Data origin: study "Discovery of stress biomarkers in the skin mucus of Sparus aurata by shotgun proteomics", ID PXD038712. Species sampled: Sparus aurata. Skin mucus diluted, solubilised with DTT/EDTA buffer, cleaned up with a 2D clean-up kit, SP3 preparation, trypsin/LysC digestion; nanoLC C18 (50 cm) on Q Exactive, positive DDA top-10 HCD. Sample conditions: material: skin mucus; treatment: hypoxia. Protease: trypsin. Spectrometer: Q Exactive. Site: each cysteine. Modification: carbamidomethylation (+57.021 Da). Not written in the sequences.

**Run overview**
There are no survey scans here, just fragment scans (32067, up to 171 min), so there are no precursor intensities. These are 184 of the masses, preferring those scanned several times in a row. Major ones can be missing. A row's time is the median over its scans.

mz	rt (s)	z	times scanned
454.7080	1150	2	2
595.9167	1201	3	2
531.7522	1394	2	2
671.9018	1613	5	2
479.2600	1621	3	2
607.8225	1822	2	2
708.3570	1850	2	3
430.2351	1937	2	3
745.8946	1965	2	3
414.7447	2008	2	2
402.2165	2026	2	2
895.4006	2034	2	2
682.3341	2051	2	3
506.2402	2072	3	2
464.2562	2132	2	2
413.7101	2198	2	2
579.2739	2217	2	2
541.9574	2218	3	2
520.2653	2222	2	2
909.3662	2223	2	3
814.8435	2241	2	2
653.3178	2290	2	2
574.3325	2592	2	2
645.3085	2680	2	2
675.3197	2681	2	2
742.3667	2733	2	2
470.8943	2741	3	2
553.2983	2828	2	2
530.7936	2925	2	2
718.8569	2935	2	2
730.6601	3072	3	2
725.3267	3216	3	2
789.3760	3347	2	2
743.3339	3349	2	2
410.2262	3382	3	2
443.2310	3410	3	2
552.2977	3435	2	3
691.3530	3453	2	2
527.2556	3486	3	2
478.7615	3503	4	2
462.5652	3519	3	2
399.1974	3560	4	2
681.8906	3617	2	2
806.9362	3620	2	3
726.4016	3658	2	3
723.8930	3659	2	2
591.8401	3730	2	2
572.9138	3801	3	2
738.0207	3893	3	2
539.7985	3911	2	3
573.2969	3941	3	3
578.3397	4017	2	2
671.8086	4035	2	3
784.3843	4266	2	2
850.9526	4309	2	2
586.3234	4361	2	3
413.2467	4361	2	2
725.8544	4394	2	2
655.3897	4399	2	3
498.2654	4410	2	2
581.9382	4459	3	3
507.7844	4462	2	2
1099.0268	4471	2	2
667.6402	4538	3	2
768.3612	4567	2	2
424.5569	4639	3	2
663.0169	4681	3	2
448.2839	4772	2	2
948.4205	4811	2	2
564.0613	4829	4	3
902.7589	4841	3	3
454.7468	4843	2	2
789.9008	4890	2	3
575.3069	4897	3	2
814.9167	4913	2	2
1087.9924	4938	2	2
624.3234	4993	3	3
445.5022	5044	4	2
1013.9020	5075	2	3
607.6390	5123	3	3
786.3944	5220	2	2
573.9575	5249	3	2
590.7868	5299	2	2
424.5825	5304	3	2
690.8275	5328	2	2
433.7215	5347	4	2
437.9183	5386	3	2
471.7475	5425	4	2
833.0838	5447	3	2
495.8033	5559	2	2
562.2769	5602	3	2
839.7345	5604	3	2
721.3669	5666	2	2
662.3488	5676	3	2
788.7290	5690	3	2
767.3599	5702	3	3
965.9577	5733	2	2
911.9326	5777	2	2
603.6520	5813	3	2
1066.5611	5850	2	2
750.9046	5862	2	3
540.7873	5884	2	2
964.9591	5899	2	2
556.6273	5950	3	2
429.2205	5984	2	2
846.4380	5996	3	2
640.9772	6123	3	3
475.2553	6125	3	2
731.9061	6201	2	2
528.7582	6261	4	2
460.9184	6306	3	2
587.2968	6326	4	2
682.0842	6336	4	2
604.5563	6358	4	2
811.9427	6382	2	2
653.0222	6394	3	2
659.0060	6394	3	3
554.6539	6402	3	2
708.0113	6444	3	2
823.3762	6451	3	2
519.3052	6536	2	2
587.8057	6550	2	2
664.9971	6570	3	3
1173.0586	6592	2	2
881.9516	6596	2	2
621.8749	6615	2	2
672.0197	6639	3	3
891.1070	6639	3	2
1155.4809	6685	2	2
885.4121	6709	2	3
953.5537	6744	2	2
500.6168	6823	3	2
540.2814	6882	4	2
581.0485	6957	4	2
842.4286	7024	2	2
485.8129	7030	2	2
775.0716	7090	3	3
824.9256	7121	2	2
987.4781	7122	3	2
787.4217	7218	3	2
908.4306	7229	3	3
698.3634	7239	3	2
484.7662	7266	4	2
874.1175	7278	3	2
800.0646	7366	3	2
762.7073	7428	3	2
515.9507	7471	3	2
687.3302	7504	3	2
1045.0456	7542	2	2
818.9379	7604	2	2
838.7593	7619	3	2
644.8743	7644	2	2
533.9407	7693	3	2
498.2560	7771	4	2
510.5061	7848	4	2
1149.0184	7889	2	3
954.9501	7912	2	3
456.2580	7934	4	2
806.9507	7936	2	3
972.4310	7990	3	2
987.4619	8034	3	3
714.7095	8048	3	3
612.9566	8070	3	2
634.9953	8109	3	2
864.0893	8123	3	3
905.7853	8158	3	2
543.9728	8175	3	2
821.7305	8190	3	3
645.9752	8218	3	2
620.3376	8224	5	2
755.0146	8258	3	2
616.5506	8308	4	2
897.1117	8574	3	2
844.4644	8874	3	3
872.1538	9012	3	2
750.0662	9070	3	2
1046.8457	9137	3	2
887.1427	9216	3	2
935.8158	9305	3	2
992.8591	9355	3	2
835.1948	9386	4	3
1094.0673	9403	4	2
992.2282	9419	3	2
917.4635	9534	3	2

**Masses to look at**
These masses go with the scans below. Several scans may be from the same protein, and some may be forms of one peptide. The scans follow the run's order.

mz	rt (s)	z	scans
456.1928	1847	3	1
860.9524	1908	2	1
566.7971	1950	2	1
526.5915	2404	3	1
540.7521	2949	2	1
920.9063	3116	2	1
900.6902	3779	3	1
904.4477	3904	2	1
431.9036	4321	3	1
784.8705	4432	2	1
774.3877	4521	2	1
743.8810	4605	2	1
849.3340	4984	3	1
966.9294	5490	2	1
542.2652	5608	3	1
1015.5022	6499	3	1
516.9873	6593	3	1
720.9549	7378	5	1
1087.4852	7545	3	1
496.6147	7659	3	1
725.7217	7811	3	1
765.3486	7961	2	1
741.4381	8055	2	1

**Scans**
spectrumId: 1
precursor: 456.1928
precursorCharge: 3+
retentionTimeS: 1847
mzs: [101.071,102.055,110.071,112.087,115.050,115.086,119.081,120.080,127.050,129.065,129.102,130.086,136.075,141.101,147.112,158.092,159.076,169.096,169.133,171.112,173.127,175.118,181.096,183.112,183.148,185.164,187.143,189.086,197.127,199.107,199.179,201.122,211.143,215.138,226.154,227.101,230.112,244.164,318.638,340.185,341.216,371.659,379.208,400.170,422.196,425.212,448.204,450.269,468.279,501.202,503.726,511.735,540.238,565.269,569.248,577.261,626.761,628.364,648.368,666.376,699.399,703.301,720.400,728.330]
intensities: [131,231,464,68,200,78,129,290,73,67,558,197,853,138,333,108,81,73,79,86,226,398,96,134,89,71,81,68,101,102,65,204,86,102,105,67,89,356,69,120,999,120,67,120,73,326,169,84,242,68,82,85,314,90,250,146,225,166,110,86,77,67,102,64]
Proposed sequence: GGDDRYYDSYR
Confidence in the match: 99%
Assigned peaks: 112.09 -> imm. R-NH3 | 115.05 -> b2 | 136.08 -> imm. Y | 158.09 -> y1-NH3 | 175.12 -> y1 | 425.21 -> y3 | 501.20 -> b5 | 511.74 -> y7++ | 540.24 -> y4 | 569.25 -> y8++ | 626.76 -> y9++ | 703.30 -> y5
Likely also present: KPLEPTASSLPPK, charge 3, m/z 455.60; its peaks: 147.11 -> y1 | 226.15 -> b2 | 244.16 -> y2 | 341.22 -> y3 | 468.28 -> b4 | 628.36 -> y6 | 666.38 -> b6 | 699.40 -> y7

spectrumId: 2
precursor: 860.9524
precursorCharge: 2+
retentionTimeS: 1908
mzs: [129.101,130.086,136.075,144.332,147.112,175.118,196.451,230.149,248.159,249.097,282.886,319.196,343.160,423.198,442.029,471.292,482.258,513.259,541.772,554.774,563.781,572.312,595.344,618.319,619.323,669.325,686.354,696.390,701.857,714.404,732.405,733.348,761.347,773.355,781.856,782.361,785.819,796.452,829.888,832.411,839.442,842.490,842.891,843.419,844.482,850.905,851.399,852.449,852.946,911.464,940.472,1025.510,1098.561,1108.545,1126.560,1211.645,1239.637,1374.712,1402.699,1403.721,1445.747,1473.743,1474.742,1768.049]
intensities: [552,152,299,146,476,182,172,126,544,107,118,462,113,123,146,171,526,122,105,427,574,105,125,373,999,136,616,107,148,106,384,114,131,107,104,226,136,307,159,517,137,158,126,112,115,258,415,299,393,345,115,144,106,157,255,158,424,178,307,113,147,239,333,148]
Proposed sequence: RQSVTNPQNTLYATK
Confidence in the match: 99%
Assigned peaks: 129.10 -> y1-H2O | 130.09 -> y1-NH3 | 136.08 -> imm. Y | 147.11 -> y1 | 230.15 -> y2-H2O | 248.16 -> y2 | 319.20 -> y3 | 482.26 -> y4 | 513.26 -> b9++ | 554.77 -> b10-H2O++ | 563.78 -> b10++ | 572.31 -> b5 | 595.34 -> y5 | 669.33 -> b6-NH3 | 686.35 -> b6 | 696.39 -> y6 | 701.86 -> b12++ | 911.46 -> b8 | 1025.51 -> b9 | 1098.56 -> a10 | 1108.55 -> b10-H2O | 1126.56 -> b10 | 1211.65 -> a11 | 1239.64 -> b11 | 1374.71 -> a12 | 1402.70 -> b12 | 1445.75 -> a13 | 1473.74 -> b13 | 1474.74 -> b13 iso1

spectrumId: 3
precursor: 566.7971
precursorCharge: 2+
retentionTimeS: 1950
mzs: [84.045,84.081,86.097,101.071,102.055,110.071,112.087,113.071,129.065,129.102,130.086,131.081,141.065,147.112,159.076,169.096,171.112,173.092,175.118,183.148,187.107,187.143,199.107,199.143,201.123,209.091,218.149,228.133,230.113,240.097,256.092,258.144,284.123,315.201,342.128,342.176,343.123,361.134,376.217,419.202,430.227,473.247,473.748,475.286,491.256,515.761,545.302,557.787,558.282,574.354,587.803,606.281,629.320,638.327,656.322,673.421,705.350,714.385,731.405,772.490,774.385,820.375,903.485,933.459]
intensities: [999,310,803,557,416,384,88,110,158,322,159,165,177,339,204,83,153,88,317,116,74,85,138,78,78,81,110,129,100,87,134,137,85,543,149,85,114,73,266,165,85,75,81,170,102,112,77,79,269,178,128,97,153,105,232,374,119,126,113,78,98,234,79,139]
Proposed sequence: RFDLQNPSR
Confidence in the match: 98%
Assigned peaks: 84.05 -> imm. Q-NH3 | 86.10 -> imm. L/I | 101.07 -> imm. Q | 112.09 -> imm. R-NH3 | 175.12 -> y1 | 342.18 -> y3-NH3 | 419.20 -> b3 | 473.25 -> y4 | 557.79 -> parent-H2O++ | 558.28 -> parent-NH3++ | 714.39 -> y6 | 774.39 -> b6

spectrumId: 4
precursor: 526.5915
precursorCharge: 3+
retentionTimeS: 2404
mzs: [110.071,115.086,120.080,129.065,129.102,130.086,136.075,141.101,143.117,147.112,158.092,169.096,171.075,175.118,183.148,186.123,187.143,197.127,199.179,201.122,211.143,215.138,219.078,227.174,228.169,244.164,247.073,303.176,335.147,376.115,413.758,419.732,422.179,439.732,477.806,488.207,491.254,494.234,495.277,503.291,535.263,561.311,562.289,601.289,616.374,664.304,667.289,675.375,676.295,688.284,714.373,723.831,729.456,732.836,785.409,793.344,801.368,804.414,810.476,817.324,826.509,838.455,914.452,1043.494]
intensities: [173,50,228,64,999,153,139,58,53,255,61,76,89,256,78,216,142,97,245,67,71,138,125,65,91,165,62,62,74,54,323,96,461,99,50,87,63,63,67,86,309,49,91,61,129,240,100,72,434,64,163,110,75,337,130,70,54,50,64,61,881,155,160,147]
Proposed sequence: ILTRDDAEEISCR
Confidence in the match: 99%
Assigned peaks: 158.09 -> y1-NH3 | 175.12 -> y1 | 199.18 -> a2 | 227.17 -> b2 | 335.15 -> y2 | 422.18 -> y3 | 488.21 -> internal TRDD | 535.26 -> y4 | 664.30 -> y5 | 667.29 -> y11-H2O++ | 676.30 -> y11++ | 714.37 -> b6 | 723.83 -> y12-H2O++ | 732.84 -> y12++ | 785.41 -> b7 | 793.34 -> y6 | 914.45 -> b8 | 1043.49 -> b9
Likely also present: VKPLLQVTR, charge 2, m/z 527.34; its peaks: 228.17 -> b2 | 503.29 -> y4 | 616.37 -> y5 | 729.46 -> y6 | 826.51 -> y7

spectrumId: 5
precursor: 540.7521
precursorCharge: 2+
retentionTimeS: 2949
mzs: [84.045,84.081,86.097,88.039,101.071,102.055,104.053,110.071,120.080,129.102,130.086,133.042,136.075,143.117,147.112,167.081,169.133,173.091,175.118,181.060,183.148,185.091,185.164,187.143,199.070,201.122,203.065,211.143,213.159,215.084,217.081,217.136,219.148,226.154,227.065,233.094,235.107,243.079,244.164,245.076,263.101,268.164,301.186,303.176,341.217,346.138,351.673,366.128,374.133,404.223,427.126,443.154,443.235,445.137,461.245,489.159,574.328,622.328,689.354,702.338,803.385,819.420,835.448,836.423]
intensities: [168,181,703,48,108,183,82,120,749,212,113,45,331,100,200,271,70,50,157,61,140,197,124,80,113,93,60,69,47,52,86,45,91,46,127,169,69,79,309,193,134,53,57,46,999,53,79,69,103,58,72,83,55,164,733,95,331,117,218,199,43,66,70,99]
Proposed sequence: EDFDIGTQR
Confidence in the match: 99%
Assigned peaks: 84.05 -> imm. E-H2O | 86.10 -> imm. L/I | 88.04 -> imm. D | 101.07 -> imm. Q | 102.06 -> a1 | 120.08 -> imm. F | 175.12 -> y1 | 217.08 -> a2 | 227.07 -> b2-H2O | 245.08 -> b2 | 303.18 -> y2 | 374.13 -> b3-H2O | 404.22 -> y3 | 443.24 -> y4-H2O | 461.25 -> y4 | 489.16 -> b4-H2O | 574.33 -> y5 | 689.35 -> y6 | 836.42 -> y7

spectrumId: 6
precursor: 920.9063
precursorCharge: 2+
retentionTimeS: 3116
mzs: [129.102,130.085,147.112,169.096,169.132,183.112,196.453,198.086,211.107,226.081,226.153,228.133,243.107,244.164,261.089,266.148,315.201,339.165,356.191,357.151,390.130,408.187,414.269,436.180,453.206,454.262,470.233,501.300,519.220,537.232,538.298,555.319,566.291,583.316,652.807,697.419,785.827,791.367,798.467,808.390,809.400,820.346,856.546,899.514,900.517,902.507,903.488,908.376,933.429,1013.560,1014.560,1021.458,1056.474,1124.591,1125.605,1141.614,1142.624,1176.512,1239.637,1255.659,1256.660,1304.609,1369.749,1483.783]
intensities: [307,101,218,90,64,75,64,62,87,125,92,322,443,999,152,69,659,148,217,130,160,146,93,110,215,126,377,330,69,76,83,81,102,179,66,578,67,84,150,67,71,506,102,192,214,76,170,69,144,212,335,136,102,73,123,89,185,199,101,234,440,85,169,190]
Proposed sequence: MEEFKDQLPADECTK
Confidence in the match: 99%
Assigned peaks: 129.10 -> y1-H2O | 130.09 -> y1-NH3 | 147.11 -> y1 | 261.09 -> b2 | 390.13 -> b3 | 408.19 -> y3 | 519.22 -> y4-H2O | 537.23 -> y4 | 652.81 -> y11++ | 820.35 -> y7 | 908.38 -> b7 | 933.43 -> y8 | 1021.46 -> b8 | 1176.51 -> y10 | 1304.61 -> y11

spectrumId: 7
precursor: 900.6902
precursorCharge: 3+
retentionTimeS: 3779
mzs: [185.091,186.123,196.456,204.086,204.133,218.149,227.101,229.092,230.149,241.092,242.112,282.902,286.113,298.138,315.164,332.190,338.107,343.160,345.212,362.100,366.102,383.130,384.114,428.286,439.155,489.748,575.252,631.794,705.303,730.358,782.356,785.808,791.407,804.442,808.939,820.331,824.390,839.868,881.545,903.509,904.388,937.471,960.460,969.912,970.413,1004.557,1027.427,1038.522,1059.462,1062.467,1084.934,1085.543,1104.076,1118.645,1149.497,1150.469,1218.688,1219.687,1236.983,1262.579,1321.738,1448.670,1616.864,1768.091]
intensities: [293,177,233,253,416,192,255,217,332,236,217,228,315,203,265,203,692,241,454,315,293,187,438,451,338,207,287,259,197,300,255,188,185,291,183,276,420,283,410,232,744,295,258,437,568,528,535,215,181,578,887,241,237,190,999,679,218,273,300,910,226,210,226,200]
Proposed sequence: GGNGDMDDMEDDSVLSGGKDDEEQGK
Confidence in the match: 99%
Assigned peaks: 186.12 -> y2-H2O | 204.13 -> y2 | 229.09 -> b3 | 286.11 -> b4 | 315.16 -> y3-NH3 | 332.19 -> y3 | 362.10 -> internal DMD | 383.13 -> b5-H2O | 384.11 -> b5-NH3 | 575.25 -> y11++ | 631.79 -> y12++ | 705.30 -> y6 | 782.36 -> y15++ | 820.33 -> y7 | 839.87 -> y16++ | 904.39 -> y17++ | 969.91 -> y18++ | 970.41 -> y18++ iso1 | 1027.43 -> y19++ | 1062.47 -> y10 | 1084.93 -> y20++ | 1149.50 -> y11 | 1150.47 -> y21++ | 1262.58 -> y12 | 1448.67 -> y14

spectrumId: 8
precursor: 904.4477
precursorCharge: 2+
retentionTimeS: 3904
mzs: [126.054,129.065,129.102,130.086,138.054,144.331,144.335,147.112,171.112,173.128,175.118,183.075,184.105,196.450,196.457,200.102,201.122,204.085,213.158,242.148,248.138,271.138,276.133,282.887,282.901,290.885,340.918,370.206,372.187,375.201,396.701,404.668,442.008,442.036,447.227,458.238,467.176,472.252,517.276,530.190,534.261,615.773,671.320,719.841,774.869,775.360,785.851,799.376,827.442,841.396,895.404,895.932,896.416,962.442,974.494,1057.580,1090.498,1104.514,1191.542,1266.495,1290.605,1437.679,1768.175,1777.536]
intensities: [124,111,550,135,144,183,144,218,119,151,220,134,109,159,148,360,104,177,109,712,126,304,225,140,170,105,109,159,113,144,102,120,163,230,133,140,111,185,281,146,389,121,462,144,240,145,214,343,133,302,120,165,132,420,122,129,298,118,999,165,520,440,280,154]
Proposed sequence: no confident match

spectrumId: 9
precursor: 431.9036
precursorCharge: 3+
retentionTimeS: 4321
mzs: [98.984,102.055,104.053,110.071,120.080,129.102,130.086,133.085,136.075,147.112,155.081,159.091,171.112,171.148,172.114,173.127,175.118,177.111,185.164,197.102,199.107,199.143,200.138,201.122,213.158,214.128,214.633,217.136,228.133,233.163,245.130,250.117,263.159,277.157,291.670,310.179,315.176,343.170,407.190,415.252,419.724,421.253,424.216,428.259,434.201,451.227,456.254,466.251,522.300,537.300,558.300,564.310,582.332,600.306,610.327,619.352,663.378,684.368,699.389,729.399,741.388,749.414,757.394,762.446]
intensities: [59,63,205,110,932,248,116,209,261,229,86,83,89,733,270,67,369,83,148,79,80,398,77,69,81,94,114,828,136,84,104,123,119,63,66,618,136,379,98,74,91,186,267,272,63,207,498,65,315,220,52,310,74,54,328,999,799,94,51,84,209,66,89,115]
Proposed sequence: GRELPGFINYK
Confidence in the match: 99%
Assigned peaks: 102.06 -> imm. E | 120.08 -> imm. F | 129.10 -> y1-H2O | 130.09 -> y1-NH3 | 136.08 -> imm. Y | 147.11 -> y1 | 197.10 -> b2-NH3 | 214.13 -> b2 | 277.16 -> b5++ | 315.18 -> a3 | 343.17 -> b3 | 407.19 -> y3-NH3 | 419.72 -> y7++ | 424.22 -> y3 | 428.26 -> a4 | 456.25 -> b4 | 537.30 -> y4 | 582.33 -> a6 | 610.33 -> b6 | 684.37 -> y5 | 729.40 -> a7 | 741.39 -> y6 | 757.39 -> b7

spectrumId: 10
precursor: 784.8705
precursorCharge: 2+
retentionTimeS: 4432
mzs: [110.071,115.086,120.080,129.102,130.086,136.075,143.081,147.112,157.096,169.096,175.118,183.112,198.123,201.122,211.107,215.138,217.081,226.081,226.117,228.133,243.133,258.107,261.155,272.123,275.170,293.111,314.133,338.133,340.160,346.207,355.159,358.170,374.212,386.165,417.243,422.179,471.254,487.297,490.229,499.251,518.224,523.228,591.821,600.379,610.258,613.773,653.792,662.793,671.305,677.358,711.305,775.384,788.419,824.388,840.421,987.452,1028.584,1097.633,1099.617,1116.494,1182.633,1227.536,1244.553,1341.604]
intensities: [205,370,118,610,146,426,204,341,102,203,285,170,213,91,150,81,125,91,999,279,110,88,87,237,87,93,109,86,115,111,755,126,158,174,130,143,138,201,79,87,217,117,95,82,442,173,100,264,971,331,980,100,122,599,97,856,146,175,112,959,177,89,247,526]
Proposed sequence: LNPQEYLTSTSCR
Confidence in the match: 99%
Assigned peaks: 136.08 -> imm. Y | 175.12 -> y1 | 198.12 -> internal PQ-CO | 211.11 -> b2-NH3 | 215.14 -> internal LT | 226.12 -> internal PQ | 228.13 -> b2 | 258.11 -> internal QE | 293.11 -> internal EY | 340.16 -> internal NPQ | 355.16 -> internal PQE | 422.18 -> y3 | 518.22 -> internal PQEY | 523.23 -> y4 | 610.26 -> y5 | 613.77 -> y10-H2O++ | 662.79 -> y11-NH3++ | 671.31 -> y11++ | 711.31 -> y6 | 824.39 -> y7 | 840.42 -> b7-H2O | 987.45 -> y8 | 1116.49 -> y9 | 1227.54 -> y10-NH3 | 1244.55 -> y10 | 1341.60 -> y11

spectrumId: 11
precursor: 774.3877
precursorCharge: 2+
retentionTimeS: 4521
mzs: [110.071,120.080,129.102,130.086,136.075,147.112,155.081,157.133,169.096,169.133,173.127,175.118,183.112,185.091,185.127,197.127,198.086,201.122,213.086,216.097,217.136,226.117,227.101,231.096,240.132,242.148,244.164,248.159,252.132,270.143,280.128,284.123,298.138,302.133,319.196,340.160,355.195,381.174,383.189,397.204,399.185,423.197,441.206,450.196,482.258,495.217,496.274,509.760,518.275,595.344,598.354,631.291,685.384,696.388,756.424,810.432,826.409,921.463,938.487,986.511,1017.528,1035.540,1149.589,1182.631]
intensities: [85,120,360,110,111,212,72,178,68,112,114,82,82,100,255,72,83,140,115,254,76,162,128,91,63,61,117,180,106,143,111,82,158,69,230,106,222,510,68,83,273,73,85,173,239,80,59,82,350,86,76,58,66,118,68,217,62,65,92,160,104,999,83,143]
Compared with scan 2, this peptide measures about 173.13 Da lighter. Shared peaks include scan 2's y1, y2, y3, y4, y5 and y6. Shifted by that mass: scan 2's b5 to 399.19 (b4 here).
Proposed sequence: [-17.0265]-QSVTNPQNTLYATK
Confidence in the match: 99%
Assigned peaks: 129.10 -> y1-H2O | 130.09 -> y1-NH3 | 136.08 -> imm. Y | 147.11 -> y1 | 173.13 -> internal VT-CO | 183.11 -> internal VT-H2O | 198.09 -> internal TN-H2O | 201.12 -> internal VT | 216.10 -> internal TN | 226.12 -> internal PQ | 248.16 -> y2 | 270.14 -> a3 | 280.13 -> b3-H2O | 298.14 -> b3 | 319.20 -> y3 | 340.16 -> internal NPQ | 381.17 -> b4-H2O | 397.20 -> y7-NH3++ | 399.19 -> b4 | 441.21 -> internal TNPQ | 482.26 -> y4 | 495.22 -> b5-H2O | 509.76 -> y9-NH3++ | 518.28 -> y9++ | 595.34 -> y5 | 696.39 -> y6 | 810.43 -> y7 | 921.46 -> y8-NH3 | 938.49 -> y8 | 1017.53 -> y9-H2O | 1035.54 -> y9 | 1149.59 -> y10

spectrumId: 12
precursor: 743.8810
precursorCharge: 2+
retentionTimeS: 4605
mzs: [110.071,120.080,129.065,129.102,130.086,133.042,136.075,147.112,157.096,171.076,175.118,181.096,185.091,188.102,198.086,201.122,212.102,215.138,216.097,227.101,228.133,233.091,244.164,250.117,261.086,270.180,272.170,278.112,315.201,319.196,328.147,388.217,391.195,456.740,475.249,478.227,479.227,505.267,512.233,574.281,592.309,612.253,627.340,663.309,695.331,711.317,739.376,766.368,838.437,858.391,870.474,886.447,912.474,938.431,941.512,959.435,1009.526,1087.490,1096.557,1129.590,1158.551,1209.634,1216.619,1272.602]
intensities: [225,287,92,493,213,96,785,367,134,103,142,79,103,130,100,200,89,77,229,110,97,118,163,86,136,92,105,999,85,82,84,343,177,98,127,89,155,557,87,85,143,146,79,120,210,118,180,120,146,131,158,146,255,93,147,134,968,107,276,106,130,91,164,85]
Proposed sequence: YNLSPPQLSGDAPK
Confidence in the match: 99%
Assigned peaks: 129.10 -> y1-H2O | 130.09 -> y1-NH3 | 136.08 -> imm. Y | 147.11 -> y1 | 157.10 -> internal SP-CO | 185.09 -> internal SP | 201.12 -> internal LS | 228.13 -> internal NL | 244.16 -> y2 | 250.12 -> a2 | 261.09 -> b2-NH3 | 278.11 -> b2 | 315.20 -> y3 | 391.20 -> b3 | 456.74 -> y9++ | 478.23 -> b4 | 505.27 -> y10++ | 574.28 -> y6 | 912.47 -> y9 | 1009.53 -> y10 | 1096.56 -> y11 | 1209.63 -> y12
Likely also present: NTNGSQFFLCTAK, charge 2, m/z 744.35; its peaks: 216.10 -> b2 | 319.20 -> y3 | 479.23 -> y4 | 592.31 -> y5 | 739.38 -> y6 | 886.45 -> y7 | 1158.55 -> y10 | 1272.60 -> y11

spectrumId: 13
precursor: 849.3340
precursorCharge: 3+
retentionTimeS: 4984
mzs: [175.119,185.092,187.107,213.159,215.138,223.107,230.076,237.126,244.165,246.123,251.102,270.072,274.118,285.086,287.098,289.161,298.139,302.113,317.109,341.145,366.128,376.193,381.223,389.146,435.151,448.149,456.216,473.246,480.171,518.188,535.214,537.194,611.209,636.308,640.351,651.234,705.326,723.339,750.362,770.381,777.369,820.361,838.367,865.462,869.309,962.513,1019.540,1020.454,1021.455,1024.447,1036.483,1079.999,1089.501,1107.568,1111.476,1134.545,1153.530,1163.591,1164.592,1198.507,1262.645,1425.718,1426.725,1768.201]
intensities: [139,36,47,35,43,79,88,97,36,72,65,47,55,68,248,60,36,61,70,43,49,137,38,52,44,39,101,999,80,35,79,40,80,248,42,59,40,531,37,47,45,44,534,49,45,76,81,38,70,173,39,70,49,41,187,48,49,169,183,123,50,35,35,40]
Proposed sequence: YSDNMSGGGYDNSSSWDSYPSGGR
Confidence in the match: 99%
Assigned peaks: 175.12 -> y1 | 185.09 -> internal PS | 223.11 -> a2 | 230.08 -> internal DN | 237.13 -> y5++ | 246.12 -> internal SW-CO | 251.10 -> b2 | 274.12 -> internal SW | 289.16 -> y3 | 302.11 -> internal WD | 317.11 -> internal SDN | 366.13 -> b3 | 376.19 -> y4 | 389.15 -> internal SWD | 448.15 -> internal SDNM | 456.22 -> y5-NH3 | 473.25 -> y5 | 480.17 -> b4 | 611.21 -> b5 | 636.31 -> y6 | 705.33 -> y7-H2O | 723.34 -> y7 | 820.36 -> y8-H2O | 838.37 -> y8 | 869.31 -> b9 | 1024.45 -> y9 | 1111.48 -> y10 | 1198.51 -> y11

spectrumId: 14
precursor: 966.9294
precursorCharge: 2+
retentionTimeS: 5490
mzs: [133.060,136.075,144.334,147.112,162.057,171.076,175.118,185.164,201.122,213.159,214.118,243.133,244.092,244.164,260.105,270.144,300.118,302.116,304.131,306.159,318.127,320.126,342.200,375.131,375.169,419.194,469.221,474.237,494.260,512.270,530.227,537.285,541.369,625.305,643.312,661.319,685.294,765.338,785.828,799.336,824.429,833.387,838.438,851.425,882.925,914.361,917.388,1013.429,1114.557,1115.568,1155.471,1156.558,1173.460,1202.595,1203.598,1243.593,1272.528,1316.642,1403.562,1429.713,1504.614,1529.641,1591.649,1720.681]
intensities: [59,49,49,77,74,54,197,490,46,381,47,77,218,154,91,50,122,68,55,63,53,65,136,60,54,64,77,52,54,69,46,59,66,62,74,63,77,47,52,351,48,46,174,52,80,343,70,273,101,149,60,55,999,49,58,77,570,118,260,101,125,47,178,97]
Proposed sequence: VLESTMVCVDNSEYMR
Confidence in the match: 99%
Assigned peaks: 136.08 -> imm. Y | 175.12 -> y1 | 185.16 -> a2 | 213.16 -> b2 | 243.13 -> internal LE | 260.11 -> internal VC | 300.12 -> internal EST-H2O | 302.12 -> internal STM-H2O | 306.16 -> y2 | 318.13 -> internal EST | 320.13 -> internal STM | 342.20 -> b3 | 375.13 -> internal CVD | 419.19 -> internal STMV | 469.22 -> y3 | 512.27 -> b5-H2O | 643.31 -> b6-H2O | 661.32 -> b6 | 685.29 -> y5 | 799.34 -> y6 | 914.36 -> y7 | 917.39 -> y15++ | 1013.43 -> y8 | 1173.46 -> y9 | 1272.53 -> y10 | 1403.56 -> y11 | 1504.61 -> y12 | 1591.65 -> y13 | 1720.68 -> y14

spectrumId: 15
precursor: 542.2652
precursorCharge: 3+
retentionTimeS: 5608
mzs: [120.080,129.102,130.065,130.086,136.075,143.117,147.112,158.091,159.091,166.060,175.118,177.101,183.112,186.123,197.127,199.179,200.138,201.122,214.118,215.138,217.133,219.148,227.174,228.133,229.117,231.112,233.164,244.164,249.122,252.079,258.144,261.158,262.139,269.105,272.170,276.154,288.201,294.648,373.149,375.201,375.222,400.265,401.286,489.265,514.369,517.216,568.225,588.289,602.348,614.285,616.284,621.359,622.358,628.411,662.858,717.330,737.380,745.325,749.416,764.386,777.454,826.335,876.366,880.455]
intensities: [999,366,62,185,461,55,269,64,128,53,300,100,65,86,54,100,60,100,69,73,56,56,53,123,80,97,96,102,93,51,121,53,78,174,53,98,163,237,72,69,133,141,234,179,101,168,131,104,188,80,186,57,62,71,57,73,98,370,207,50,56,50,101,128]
Proposed sequence: MDRNVEMFLNVEK
Confidence in the match: 99%
Assigned peaks: 120.08 -> imm. F | 129.10 -> y1-H2O | 130.09 -> y1-NH3 | 147.11 -> y1 | 258.14 -> y2-H2O | 276.15 -> y2 | 375.20 -> internal FLN | 375.22 -> y3 | 489.27 -> y4 | 517.22 -> b4 | 588.29 -> a5 | 602.35 -> y5 | 616.28 -> b5 | 717.33 -> a6 | 745.33 -> b6 | 749.42 -> y6 | 876.37 -> b7 | 880.46 -> y7

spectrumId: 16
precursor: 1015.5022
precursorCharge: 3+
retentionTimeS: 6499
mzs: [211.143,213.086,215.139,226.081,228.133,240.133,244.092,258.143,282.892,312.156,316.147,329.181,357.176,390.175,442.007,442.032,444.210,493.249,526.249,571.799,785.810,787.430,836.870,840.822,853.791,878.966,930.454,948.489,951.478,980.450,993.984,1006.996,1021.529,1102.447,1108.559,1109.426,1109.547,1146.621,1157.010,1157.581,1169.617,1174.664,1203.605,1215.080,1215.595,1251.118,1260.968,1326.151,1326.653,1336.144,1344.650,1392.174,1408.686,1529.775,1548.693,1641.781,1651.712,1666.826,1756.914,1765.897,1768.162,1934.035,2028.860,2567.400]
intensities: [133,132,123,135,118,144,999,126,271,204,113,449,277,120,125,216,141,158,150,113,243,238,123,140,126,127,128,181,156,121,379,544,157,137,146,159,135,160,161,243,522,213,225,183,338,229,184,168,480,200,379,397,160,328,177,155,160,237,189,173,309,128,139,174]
Proposed sequence: DAGISTADVTYVNAHATSTPLGDAAENAAIK
Confidence in the match: 90%
Assigned peaks: 226.08 -> b3-H2O | 240.13 -> internal GIS-H2O | 244.09 -> b3 | 258.14 -> internal GIS | 316.15 -> internal DVT | 329.18 -> a4 | 357.18 -> b4 | 444.21 -> b5 | 787.43 -> y8 | 1157.58 -> y23++ | 1169.62 -> y12 | 1215.08 -> y24++ | 1336.14 -> y27-NH3++ | 1344.65 -> y27++ | 1392.17 -> y28-H2O++ | 1529.78 -> y16 | 1666.83 -> y17

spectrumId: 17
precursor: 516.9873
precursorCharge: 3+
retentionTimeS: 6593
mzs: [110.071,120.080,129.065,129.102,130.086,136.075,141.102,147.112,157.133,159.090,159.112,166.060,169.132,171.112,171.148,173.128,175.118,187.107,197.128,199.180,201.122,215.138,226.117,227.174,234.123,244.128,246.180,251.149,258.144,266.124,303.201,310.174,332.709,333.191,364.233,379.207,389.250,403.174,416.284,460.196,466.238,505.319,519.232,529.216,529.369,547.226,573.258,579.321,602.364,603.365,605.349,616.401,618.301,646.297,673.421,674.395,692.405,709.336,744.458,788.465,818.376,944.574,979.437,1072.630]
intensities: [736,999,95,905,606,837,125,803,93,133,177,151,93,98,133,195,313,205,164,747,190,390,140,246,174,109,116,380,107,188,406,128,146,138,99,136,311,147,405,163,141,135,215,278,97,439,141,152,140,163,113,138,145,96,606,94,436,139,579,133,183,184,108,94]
Proposed sequence: LLIHQSLAGSIIGVK
Confidence in the match: 99%
Assigned peaks: 110.07 -> imm. H | 129.10 -> y1-H2O | 130.09 -> y1-NH3 | 147.11 -> y1 | 199.18 -> a2 | 227.17 -> b2 | 246.18 -> y2 | 258.14 -> internal GSI | 303.20 -> y3 | 364.23 -> internal LIH | 379.21 -> internal IHQ | 416.28 -> y4 | 466.24 -> internal IHQS | 529.37 -> y5 | 605.35 -> y12++ | 616.40 -> y6 | 673.42 -> y7 | 674.40 -> b6-H2O | 692.41 -> b6 | 744.46 -> y8 | 788.47 -> b7-NH3 | 944.57 -> y10 | 1072.63 -> y11

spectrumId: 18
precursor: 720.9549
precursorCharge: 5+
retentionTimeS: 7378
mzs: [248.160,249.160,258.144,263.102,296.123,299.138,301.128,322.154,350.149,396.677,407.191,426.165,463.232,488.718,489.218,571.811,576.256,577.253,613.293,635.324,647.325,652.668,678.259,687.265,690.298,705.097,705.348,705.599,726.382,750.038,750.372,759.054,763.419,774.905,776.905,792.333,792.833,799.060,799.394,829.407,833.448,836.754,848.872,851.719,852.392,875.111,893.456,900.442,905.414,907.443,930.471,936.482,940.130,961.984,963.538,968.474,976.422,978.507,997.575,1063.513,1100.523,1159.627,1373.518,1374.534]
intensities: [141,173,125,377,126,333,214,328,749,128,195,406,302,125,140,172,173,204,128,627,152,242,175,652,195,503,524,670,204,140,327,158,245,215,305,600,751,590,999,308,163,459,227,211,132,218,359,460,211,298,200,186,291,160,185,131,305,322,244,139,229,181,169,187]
Proposed sequence: DFYLASSPPDSFLDDQHLTSSGSAVTVKPHPER
Confidence in the match: 90%
Assigned peaks: 258.14 -> internal SAV | 263.10 -> b2 | 426.17 -> b3 | 635.32 -> y5 | 726.38 -> y14++ | 763.42 -> y6 | 776.91 -> y15++ | 833.45 -> y16++ | 836.75 -> y23+++ | 893.46 -> y17-NH3++ | 907.44 -> y25+++ | 963.54 -> y8

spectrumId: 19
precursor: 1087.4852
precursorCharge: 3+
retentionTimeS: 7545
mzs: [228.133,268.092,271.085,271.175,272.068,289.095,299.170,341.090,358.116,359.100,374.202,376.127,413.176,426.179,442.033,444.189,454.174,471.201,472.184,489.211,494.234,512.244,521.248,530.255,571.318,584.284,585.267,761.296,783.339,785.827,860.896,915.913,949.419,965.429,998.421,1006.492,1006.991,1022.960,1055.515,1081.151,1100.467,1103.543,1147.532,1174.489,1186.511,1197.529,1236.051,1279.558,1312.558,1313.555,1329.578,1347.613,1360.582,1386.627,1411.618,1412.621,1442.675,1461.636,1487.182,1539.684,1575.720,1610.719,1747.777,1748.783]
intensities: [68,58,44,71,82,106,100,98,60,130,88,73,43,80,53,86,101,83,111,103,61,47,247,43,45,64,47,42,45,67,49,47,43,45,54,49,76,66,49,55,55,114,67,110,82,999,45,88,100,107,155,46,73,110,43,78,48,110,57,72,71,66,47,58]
Proposed sequence: no reliable match

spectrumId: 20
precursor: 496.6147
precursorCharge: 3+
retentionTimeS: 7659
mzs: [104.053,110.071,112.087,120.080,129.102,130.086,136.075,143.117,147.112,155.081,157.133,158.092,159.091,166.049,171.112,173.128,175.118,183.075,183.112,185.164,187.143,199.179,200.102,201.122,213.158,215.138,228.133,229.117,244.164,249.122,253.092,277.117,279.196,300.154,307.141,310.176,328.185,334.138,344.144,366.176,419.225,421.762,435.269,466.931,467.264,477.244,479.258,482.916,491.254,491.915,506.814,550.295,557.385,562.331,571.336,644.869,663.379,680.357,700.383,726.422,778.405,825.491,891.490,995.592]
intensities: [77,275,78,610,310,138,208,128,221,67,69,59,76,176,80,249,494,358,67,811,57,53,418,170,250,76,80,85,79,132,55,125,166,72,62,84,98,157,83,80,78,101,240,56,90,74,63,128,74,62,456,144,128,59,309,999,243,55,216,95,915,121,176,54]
Proposed sequence: AQFEGIVADLIRR
Confidence in the match: 99%
Assigned peaks: 112.09 -> imm. R-NH3 | 120.08 -> imm. F | 158.09 -> y1-NH3 | 175.12 -> y1 | 183.08 -> b2-NH3 | 200.10 -> b2 | 279.20 -> y4++ | 300.15 -> internal EGI | 334.14 -> internal FEG | 421.76 -> y7++ | 506.81 -> y9++ | 557.39 -> y4 | 562.33 -> y10-H2O++ | 571.34 -> y10++ | 644.87 -> y11++ | 700.38 -> y12-NH3++ | 726.42 -> y6-NH3 | 825.49 -> y7-NH3 | 995.59 -> y9-NH3

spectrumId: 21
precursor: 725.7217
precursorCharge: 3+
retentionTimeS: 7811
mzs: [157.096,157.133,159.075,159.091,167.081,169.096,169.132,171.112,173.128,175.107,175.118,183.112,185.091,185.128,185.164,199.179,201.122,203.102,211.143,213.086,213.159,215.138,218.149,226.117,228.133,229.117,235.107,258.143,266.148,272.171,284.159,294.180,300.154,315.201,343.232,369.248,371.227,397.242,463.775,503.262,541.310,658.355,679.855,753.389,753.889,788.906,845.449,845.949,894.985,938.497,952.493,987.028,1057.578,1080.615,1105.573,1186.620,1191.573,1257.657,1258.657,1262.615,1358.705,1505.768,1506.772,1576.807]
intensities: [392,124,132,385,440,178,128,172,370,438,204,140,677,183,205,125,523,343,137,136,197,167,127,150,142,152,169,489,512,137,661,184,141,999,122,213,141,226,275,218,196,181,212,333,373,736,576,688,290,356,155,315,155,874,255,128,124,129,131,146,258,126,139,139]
Proposed sequence: TTPSVIAFTAEGERLVGMPAK
Confidence in the match: 99%
Assigned peaks: 157.10 -> internal VG | 157.13 -> internal IA-CO | 169.10 -> internal PA | 175.11 -> a2 | 185.09 -> b2-H2O | 185.13 -> internal IA | 185.16 -> internal VI-CO | 201.12 -> y2-NH3 | 203.10 -> b2 | 213.16 -> internal VI | 218.15 -> y2 | 266.15 -> internal PSV-H2O | 284.16 -> internal PSV | 300.15 -> b3 | 315.20 -> y3 | 371.23 -> internal SVIA | 397.24 -> internal PSVI | 503.26 -> y5 | 658.36 -> y19+++ | 679.86 -> y13++ | 753.39 -> y14++ | 753.89 -> y14++ iso1 | 788.91 -> y15++ | 845.45 -> y16++ | 845.95 -> y16++ iso1 | 894.99 -> y17++ | 938.50 -> y18++ | 987.03 -> y19++ | 1057.58 -> y10 | 1186.62 -> y11 | 1257.66 -> y12 | 1258.66 -> y12 iso1 | 1358.71 -> y13 | 1505.77 -> y14 | 1506.77 -> y14 iso1 | 1576.81 -> y15

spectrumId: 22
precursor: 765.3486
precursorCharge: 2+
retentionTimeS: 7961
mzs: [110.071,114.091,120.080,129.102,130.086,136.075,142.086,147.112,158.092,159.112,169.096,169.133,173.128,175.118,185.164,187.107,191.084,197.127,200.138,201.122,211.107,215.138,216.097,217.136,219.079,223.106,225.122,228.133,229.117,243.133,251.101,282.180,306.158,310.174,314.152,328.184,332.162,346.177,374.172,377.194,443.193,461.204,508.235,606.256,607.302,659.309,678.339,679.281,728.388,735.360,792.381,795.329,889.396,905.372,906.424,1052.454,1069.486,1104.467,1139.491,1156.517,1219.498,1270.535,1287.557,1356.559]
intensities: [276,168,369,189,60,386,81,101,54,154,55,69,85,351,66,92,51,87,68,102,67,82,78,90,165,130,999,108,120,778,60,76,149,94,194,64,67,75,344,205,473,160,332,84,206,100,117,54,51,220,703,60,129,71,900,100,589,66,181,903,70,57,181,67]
Proposed sequence: unassigned

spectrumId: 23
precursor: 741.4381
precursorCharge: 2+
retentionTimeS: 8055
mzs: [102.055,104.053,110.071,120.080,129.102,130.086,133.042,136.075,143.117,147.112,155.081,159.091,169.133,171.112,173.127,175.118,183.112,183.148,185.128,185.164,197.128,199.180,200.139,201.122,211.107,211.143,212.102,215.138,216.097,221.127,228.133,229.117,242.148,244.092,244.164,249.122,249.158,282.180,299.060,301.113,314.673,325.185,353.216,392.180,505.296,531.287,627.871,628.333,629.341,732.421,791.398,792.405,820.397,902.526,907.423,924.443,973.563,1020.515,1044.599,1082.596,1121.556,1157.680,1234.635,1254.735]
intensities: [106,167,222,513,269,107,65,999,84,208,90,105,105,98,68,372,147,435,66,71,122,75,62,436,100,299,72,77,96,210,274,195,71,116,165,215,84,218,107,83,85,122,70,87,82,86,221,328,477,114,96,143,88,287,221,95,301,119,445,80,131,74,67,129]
Proposed sequence: LNPLAAGLNLSASLK
Confidence in the match: 99%
Assigned peaks: 129.10 -> y1-H2O | 130.09 -> y1-NH3 | 147.11 -> y1 | 200.14 -> a2 | 211.11 -> b2-NH3 | 228.13 -> b2 | 242.15 -> internal AGL | 282.18 -> internal PLA | 325.19 -> b3 | 353.22 -> internal PLAA | 505.30 -> y5 | 627.87 -> y13++ | 732.42 -> y7 | 902.53 -> y9 | 973.56 -> y10 | 1044.60 -> y11 | 1157.68 -> y12 | 1254.74 -> y13

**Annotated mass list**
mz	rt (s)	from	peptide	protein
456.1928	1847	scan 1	GGDDRYYDSYR	HNRNPK
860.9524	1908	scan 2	RQSVTNPQNTLYATK	HSPA9
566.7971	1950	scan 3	RFDLQNPSR	smarcc1a
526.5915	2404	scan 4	ILTRDDAEEISCR	bcl10
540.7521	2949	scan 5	EDFDIGTQR	MX1
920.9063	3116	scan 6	MEEFKDQLPADECTK	HSPA9
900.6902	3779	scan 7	GGNGDMDDMEDDSVLSGGKDDEEQGK	smarcc1a
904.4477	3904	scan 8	unknown	-
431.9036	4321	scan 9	GRELPGFINYK	MX1
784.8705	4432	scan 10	LNPQEYLTSTSCR	smarcc1a
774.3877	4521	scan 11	[-17.0265]-QSVTNPQNTLYATK	HSPA9
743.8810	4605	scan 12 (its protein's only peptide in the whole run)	YNLSPPQLSGDAPK	Rho GTPase activating protein 12a (A0A671X3X5) (rests on one peptide)
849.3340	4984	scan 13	YSDNMSGGGYDNSSSWDSYPSGGR	HNRNPK
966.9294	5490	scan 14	VLESTMVCVDNSEYMR	PSMD4
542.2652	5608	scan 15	MDRNVEMFLNVEK	smarcc1a
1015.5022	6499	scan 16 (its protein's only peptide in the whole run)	DAGISTADVTYVNAHATSTPLGDAAENAAIK	OXSM (rests on one peptide)
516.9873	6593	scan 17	LLIHQSLAGSIIGVK	HNRNPK
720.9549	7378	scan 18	DFYLASSPPDSFLDDQHLTSSGSAVTVKPHPER	PRKAA1
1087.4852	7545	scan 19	unknown	-
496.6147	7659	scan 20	AQFEGIVADLIRR	HSPA9
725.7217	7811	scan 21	TTPSVIAFTAEGERLVGMPAK	HSPA9
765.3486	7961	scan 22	unknown	-
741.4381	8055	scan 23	LNPLAAGLNLSASLK	SRSF11

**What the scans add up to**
- Scans 1, 13 and 17: 3 peptides of Heterogeneous nuclear ribonucleoprotein K (HNRNPK, A0A671V346). These scans cover residues 125-139, 301-311 and 327-350 of its 436 residues.
- Scans 2, 6, 11, 20 and 21: 5 peptides of Stress-70 protein, mitochondrial (HSPA9, A0A671VRA1). These scans cover residues 83-118, 346-358 and 593-607 of its 681 residues.
- Scans 3, 7, 10 and 15: 4 peptides of SWI/SNF related, matrix associated, actin dependent regulator of chromatin subfamily c member 2 (smarcc1a, A0A671UVZ3). These scans cover residues 133-154, 398-423 and 495-507 of its 1138 residues.
- Scans 5 and 9: 2 peptides of Interferon-induced GTP-binding protein Mx (MX1, A0A671UM70). These scans cover residues 405-415 and 589-597 of its 678 residues.